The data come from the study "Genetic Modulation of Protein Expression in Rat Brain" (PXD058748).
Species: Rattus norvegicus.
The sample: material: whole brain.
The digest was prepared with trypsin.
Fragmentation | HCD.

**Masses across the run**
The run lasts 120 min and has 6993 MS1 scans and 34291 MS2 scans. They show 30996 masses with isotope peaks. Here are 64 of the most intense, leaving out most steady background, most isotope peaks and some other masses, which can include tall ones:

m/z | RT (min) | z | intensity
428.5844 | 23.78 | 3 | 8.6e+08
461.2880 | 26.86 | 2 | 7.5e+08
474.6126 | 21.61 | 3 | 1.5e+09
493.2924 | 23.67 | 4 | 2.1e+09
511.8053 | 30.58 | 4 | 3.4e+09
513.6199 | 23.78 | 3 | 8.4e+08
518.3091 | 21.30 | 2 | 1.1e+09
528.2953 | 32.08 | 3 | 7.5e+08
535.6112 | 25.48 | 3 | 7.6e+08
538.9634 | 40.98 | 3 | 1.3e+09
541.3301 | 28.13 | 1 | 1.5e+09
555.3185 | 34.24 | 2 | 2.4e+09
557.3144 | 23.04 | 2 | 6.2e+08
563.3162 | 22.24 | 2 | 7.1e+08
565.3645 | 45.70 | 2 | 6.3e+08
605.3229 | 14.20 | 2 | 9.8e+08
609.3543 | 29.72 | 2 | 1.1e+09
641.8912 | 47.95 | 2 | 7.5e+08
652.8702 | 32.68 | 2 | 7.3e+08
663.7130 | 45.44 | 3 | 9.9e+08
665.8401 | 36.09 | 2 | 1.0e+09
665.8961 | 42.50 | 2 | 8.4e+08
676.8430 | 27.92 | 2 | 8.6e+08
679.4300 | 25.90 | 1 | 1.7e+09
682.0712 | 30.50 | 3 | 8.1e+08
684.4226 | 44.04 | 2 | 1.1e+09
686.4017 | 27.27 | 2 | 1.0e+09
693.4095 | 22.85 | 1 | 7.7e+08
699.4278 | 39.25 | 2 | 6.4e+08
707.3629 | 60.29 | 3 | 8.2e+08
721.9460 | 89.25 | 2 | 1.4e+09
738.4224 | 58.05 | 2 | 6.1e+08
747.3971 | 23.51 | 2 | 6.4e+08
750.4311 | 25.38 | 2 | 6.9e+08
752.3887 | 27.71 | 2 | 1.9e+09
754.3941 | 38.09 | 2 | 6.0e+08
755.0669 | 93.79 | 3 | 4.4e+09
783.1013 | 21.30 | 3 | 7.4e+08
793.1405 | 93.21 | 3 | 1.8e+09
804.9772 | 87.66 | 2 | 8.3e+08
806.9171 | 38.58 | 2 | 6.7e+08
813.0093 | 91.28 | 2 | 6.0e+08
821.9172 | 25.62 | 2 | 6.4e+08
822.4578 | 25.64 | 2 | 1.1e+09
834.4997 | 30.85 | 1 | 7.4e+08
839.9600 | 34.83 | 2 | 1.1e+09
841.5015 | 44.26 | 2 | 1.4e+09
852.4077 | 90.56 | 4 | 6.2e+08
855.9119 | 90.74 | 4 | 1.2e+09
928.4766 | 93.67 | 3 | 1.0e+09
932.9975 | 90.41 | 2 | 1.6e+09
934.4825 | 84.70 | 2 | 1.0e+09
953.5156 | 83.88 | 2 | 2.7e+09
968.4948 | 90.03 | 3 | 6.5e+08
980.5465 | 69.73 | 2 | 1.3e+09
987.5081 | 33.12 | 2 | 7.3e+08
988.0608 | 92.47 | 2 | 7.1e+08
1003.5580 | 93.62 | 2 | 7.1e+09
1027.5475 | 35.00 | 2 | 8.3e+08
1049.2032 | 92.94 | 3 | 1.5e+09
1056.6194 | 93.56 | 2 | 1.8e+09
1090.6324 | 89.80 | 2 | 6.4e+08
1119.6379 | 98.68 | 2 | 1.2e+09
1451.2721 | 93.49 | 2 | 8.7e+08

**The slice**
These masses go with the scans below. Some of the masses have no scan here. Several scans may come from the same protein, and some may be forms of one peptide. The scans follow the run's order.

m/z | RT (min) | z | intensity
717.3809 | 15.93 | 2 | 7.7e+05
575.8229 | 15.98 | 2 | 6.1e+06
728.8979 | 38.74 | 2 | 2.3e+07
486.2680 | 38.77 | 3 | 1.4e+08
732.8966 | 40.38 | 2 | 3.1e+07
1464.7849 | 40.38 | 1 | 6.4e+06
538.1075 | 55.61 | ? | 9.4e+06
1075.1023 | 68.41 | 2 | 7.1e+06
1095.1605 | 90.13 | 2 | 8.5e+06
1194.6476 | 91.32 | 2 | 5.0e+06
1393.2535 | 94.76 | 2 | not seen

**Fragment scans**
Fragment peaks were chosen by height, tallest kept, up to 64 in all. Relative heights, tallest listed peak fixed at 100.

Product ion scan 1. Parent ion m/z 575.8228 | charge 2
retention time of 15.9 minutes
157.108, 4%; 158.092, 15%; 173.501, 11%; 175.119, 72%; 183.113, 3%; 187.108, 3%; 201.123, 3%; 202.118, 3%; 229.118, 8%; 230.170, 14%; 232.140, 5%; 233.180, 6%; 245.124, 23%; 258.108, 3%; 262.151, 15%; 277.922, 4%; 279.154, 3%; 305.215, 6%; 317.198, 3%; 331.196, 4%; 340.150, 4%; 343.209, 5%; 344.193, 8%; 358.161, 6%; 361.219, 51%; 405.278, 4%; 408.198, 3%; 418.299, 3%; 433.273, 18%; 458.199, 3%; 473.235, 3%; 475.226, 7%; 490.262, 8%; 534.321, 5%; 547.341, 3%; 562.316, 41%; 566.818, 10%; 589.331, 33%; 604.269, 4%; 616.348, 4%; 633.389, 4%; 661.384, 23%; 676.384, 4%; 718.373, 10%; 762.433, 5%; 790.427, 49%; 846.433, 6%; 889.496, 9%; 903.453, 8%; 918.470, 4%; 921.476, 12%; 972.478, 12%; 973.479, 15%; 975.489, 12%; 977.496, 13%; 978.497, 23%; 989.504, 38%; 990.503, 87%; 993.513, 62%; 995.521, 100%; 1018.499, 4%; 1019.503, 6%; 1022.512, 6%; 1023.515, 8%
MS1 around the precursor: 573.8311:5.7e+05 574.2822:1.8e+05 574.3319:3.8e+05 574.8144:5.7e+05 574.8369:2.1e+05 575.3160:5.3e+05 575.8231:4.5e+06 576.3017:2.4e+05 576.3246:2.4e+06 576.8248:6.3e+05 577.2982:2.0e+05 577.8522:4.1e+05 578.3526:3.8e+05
Ions assigned: 175.12 is y1+, 262.15 is y2+, 361.22 is y3+, 490.26 is y4+, 589.33 is y5+, 718.37 is y6+, 433.27 is b1+, 562.32 is b2+, 661.38 is b3+, 790.43 is b4+, 889.50 is b5+, 157.11 is y1-H2O+, 158.09 is y1-NH3+, 245.12 is y2-NH3+, 343.21 is y3-H2O+, 344.19 is y3-NH3+, 473.24 is y4-NH3+, 405.28 is a1+, 534.32 is a2+, 633.39 is a3+, 762.43 is a4+, 566.82 is precursor-H2O++, 187.11 is VS internal, 201.12 is EV-CO internal, 229.12 is EV internal, 340.15 is EVE-H2O internal, 358.16 is EVE internal, 305.22 is tag ion
Candidates:
1. [TMTpro]-QEVEVSR, 0.90

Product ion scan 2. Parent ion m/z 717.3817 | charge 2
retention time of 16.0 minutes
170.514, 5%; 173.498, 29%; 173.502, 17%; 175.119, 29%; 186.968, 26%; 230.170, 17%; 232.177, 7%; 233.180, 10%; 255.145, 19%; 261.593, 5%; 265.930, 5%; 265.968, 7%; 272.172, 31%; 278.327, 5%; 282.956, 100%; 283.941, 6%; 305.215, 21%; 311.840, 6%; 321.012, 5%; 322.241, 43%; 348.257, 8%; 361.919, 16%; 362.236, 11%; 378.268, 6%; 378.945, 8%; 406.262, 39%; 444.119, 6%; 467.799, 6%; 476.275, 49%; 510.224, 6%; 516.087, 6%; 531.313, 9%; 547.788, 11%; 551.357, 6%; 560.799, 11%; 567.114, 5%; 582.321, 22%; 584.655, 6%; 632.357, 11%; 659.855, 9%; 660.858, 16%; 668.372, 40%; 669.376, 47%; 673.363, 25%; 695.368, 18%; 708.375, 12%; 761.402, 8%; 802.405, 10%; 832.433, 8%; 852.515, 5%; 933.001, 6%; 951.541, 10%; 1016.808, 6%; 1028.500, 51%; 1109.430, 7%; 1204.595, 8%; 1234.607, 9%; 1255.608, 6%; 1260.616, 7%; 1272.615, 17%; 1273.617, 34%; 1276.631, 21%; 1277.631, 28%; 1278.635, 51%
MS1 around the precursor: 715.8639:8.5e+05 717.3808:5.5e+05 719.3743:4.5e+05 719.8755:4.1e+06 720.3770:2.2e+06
Ions assigned: 175.12 is y1+, 272.17 is y2+, 673.36 is y6+, 802.41 is y7+, 1028.50 is y9+, 406.26 is b1+, 632.36 is b3+, 761.40 is b4+, 832.43 is b5+, 255.15 is y2-NH3+, 378.27 is a1+, 708.38 is precursor-H2O++, 305.22 is tag ion
Candidates:
1. [TMTpro]-TPEEATQTPR, 0.99

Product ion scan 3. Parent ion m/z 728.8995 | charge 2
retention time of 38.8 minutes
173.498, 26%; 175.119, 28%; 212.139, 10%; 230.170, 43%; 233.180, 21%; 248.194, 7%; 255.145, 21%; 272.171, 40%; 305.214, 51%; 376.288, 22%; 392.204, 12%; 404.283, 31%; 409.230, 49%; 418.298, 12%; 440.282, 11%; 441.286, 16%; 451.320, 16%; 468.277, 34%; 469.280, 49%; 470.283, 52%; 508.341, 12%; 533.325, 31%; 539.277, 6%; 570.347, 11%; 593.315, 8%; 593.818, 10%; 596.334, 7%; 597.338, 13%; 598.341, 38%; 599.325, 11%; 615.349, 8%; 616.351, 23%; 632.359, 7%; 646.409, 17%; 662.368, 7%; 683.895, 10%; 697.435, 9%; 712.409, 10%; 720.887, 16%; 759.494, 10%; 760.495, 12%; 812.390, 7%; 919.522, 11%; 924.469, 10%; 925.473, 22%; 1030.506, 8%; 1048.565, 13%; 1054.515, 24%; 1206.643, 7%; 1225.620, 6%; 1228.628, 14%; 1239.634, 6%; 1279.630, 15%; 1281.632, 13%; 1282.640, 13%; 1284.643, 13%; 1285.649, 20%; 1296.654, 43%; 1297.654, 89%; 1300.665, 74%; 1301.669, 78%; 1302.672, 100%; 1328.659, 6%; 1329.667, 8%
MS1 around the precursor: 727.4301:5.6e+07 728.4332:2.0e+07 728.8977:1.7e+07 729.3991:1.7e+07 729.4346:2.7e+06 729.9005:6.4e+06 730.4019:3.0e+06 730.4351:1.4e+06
Ions assigned: 175.12 is y1+, 272.17 is y2+, 409.23 is y3+, 924.47 is y7+, 404.28 is b1+, 533.33 is b2+, 646.41 is b3+, 759.49 is b4+, 919.52 is b5+, 1048.57 is b6+, 593.32 is b7++, 255.15 is y2-NH3+, 392.20 is y3-NH3+, 376.29 is a1+, 305.21 is tag ion, 593.82 is b7++ iso1
Candidates:
1. [TMTpro]-VEILC[Carbamidomethyl]EHPR, 0.99

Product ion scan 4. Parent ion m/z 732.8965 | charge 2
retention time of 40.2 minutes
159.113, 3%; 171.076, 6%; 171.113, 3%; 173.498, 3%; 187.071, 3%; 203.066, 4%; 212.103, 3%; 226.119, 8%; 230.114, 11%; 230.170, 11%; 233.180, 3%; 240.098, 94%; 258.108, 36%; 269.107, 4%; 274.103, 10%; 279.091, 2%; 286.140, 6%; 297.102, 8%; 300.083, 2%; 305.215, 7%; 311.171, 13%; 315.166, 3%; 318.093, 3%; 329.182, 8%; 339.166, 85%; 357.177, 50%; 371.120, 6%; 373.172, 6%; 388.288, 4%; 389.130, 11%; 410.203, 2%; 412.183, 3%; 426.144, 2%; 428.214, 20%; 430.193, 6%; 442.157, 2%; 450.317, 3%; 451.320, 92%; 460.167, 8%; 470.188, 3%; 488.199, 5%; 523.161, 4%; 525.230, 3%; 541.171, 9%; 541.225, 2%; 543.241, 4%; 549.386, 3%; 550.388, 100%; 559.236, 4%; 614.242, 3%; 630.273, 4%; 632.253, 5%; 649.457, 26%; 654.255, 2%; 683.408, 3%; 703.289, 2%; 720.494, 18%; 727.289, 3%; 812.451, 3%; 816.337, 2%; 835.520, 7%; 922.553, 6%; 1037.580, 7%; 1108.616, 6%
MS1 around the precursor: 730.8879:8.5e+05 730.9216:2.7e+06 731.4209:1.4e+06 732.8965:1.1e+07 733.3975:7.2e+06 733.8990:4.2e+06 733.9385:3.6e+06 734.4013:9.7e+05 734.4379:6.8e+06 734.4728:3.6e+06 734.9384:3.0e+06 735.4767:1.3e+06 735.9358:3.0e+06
Ions assigned: 451.32 is y1+, 550.39 is y2+, 649.46 is y3+, 720.49 is y4+, 835.52 is y5+, 922.55 is y6+, 1037.58 is y7+, 1108.62 is y8+, 171.08 is b2+, 258.11 is b3+, 357.18 is b4+, 428.21 is b5+, 543.24 is b6+, 630.27 is b7+, 816.34 is b9+, 240.10 is b3-H2O+, 339.17 is b4-H2O+, 410.20 is b5-H2O+, 525.23 is b6-H2O+, 727.29 is b8-H2O+, 230.11 is a3+, 329.18 is a4+, 171.11 is VA internal, 187.07 is AD internal, 203.07 is DS internal, 274.10 is ADS internal, 286.14 is VAD internal, 300.08 is DSD-H2O internal, 315.17 is GSVA internal, 318.09 is DSD internal, 373.17 is SVAD internal, 389.13 is ADSD internal, 305.22 is tag ion
Candidates:
1. [Acetyl]-AGSVADSDAVVK[TMTpro], 0.99

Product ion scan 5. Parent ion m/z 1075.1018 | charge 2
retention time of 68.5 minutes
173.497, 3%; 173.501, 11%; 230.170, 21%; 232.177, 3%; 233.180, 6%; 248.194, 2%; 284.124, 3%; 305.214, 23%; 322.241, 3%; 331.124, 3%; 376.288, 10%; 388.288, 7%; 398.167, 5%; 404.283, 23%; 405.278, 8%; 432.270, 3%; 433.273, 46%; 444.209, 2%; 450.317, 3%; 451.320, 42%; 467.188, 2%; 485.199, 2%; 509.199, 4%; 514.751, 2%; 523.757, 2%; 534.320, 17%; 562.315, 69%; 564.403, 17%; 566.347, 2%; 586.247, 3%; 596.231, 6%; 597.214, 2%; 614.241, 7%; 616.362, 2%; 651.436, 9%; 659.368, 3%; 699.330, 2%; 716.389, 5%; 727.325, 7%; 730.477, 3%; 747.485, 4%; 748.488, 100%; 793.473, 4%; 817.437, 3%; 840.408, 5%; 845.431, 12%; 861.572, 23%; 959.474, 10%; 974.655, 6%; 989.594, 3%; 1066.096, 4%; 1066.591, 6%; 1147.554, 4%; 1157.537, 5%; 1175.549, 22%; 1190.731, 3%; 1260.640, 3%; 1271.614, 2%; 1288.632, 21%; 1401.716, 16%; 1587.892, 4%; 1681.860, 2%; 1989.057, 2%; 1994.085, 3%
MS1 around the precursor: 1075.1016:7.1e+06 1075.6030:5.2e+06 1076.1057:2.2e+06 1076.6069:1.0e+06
Ions assigned: 451.32 is y1+, 564.40 is y2+, 651.44 is y3+, 748.49 is y4+, 861.57 is y5+, 974.66 is y6+, 1190.73 is y8+, 1587.89 is y12+, 433.27 is b1+, 562.32 is b2+, 659.37 is b3+, 716.39 is b4+, 845.43 is b5+, 959.47 is b6+, 1175.55 is b8+, 1288.63 is b9+, 1401.72 is b10+, 730.48 is y4-H2O+, 1157.54 is b8-H2O+, 1271.61 is b9-NH3+, 1681.86 is b13-NH3+, 405.28 is a1+, 534.32 is a2+, 817.44 is a5+, 1147.55 is a8+, 1260.64 is a9+, 1066.10 is precursor-H2O++, 1066.59 is precursor-NH3++, 284.12 is EPG internal, 331.12 is ENS internal, 398.17 is PGEN internal, 444.21 is NSEI internal, 485.20 is PGENS internal, 614.24 is PGENSE internal, 305.21 is tag ion
Candidates:
1. [TMTpro]-QEPGENSEILPSLK[TMTpro], 0.99

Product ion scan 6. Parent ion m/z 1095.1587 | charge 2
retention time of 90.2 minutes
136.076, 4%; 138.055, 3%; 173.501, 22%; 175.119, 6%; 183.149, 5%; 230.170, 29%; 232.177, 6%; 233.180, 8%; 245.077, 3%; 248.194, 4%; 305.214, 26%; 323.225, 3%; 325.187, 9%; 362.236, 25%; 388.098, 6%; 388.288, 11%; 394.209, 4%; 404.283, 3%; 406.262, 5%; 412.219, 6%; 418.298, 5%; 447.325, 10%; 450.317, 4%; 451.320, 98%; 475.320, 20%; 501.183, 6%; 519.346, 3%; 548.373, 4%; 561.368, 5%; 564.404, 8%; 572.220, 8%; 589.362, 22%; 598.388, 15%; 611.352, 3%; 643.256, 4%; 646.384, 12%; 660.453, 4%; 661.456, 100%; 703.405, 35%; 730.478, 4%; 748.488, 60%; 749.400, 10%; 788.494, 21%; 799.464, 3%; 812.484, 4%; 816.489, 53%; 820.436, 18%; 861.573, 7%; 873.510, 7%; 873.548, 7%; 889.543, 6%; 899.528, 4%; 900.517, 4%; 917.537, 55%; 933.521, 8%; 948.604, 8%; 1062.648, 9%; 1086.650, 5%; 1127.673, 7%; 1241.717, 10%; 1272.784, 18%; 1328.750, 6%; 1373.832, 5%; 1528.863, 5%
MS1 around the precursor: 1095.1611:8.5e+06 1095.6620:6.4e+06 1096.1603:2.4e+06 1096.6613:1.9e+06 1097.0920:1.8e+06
Ions assigned: 451.32 is y1+, 564.40 is y2+, 661.46 is y3+, 748.49 is y4+, 861.57 is y5+, 948.60 is y6+, 1062.65 is y7+, 1272.78 is y9+, 1373.83 is y10+, 362.24 is b1+, 475.32 is b2+, 589.36 is b3+, 646.38 is b4+, 703.41 is b5+, 816.49 is b6+, 917.54 is b7+, 1127.67 is b9+, 1241.72 is b10+, 1328.75 is b11+, 1528.86 is b13+, 730.48 is y4-H2O+, 799.46 is b6-NH3+, 899.53 is b7-H2O+, 900.52 is b7-NH3+, 447.33 is a2+, 561.37 is a3+, 788.49 is a6+, 889.54 is a7+, 1086.65 is precursor-NH3++, 325.19 is PLN internal, 412.22 is PLNS internal, 305.21 is tag ion
Candidates:
1. [TMTpro]-GLNGGITPLNSISPLK[TMTpro], 0.99

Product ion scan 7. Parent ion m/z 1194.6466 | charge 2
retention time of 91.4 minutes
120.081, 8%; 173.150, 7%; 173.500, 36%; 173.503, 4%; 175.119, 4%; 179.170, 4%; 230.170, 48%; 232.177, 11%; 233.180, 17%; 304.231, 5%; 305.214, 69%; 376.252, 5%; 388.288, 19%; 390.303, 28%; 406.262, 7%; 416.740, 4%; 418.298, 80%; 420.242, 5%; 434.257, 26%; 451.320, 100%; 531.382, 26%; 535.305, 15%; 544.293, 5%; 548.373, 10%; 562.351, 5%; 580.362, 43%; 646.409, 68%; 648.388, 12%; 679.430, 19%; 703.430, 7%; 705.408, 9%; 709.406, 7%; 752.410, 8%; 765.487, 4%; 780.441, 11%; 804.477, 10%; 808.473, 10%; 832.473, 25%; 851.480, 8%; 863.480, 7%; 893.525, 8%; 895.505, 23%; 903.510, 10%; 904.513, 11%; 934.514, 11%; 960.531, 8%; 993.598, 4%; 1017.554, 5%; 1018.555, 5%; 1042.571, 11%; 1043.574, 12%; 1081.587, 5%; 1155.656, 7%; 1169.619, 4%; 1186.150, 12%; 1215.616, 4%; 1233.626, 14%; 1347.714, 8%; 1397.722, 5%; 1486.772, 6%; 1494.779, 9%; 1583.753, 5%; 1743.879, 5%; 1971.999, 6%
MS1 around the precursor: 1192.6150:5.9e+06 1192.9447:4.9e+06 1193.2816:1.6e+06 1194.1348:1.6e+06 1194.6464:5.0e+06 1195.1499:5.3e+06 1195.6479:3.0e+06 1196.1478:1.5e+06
Ions assigned: 451.32 is y1+, 580.36 is y2+, 679.43 is y3+, 808.47 is y4+, 895.51 is y5+, 1042.57 is y6+, 1155.66 is y7+, 418.30 is b1+, 531.38 is b2+, 646.41 is b3+, 703.43 is b4+, 832.47 is b5+, 903.51 is b6+, 960.53 is b7+, 1017.55 is b8+, 1233.63 is b10+, 562.35 is y2-H2O+, 1215.62 is b10-H2O+, 390.30 is a1+, 804.48 is a5+, 120.08 is F immonium, 305.21 is tag ion, 904.51 is b6+ iso1, 1018.56 is b8+ iso1, 1043.57 is y6+ iso1
Candidates:
1. [TMTpro]-LLDGEAGGSELFSEVEK[TMTpro], 0.99

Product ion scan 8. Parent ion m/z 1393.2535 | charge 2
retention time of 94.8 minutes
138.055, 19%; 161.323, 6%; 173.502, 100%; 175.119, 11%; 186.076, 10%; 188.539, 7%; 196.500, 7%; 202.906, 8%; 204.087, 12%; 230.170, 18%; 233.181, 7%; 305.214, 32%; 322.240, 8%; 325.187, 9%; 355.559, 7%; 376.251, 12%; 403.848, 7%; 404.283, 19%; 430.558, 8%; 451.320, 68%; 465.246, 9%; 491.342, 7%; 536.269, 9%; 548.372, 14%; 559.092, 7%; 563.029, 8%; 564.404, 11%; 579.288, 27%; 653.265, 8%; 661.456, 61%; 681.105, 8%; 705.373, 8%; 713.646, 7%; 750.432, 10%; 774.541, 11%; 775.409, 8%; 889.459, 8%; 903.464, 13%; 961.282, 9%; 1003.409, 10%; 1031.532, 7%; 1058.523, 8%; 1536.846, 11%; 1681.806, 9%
Ions assigned: 451.32 is y1+, 564.40 is y2+, 661.46 is y3+, 774.54 is y4+, 465.25 is b1+, 579.29 is b2+, 775.41 is b4+, 903.46 is b5+, 1031.53 is b7+, 325.19 is PVQ internal, 305.21 is tag ion
Candidates:
1. [TMTpro]-C[Carbamidomethyl]NPVQGAMYSFPQVQLPLK[TMTpro], 0.99

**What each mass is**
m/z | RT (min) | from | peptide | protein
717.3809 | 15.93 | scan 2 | [TMTpro]-TPEEATQTPR | Epb41l2
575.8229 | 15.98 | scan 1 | [TMTpro]-QEVEVSR | Usp10
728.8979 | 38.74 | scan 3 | [TMTpro]-VEILC[Carbamidomethyl]EHPR | Lgalsl
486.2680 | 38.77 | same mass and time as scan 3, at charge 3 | [TMTpro]-VEILC[Carbamidomethyl]EHPR | Lgalsl
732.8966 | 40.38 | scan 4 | [Acetyl]-AGSVADSDAVVK[TMTpro] | Lgalsl
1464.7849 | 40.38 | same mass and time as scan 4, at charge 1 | [Acetyl]-AGSVADSDAVVK[TMTpro] | Lgalsl
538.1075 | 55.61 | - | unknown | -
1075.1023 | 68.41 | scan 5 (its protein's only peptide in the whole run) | [TMTpro]-QEPGENSEILPSLK[TMTpro] | Gpx3 (rests on one peptide)
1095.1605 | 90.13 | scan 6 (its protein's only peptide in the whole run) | [TMTpro]-GLNGGITPLNSISPLK[TMTpro] | Cpeb4 (rests on one peptide)
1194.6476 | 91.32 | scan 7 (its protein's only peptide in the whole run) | [TMTpro]-LLDGEAGGSELFSEVEK[TMTpro] | Palm3 (rests on one peptide)
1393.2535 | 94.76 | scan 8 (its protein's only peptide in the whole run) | [TMTpro]-C[Carbamidomethyl]NPVQGAMYSFPQVQLPLK[TMTpro] | Gpt (rests on one peptide)

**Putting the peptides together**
- Scans 3 and 4: 2 peptides of Galectin (Lgalsl, B4F7A3). These scans cover residues 174-185 and 298-306 of its 344 residues.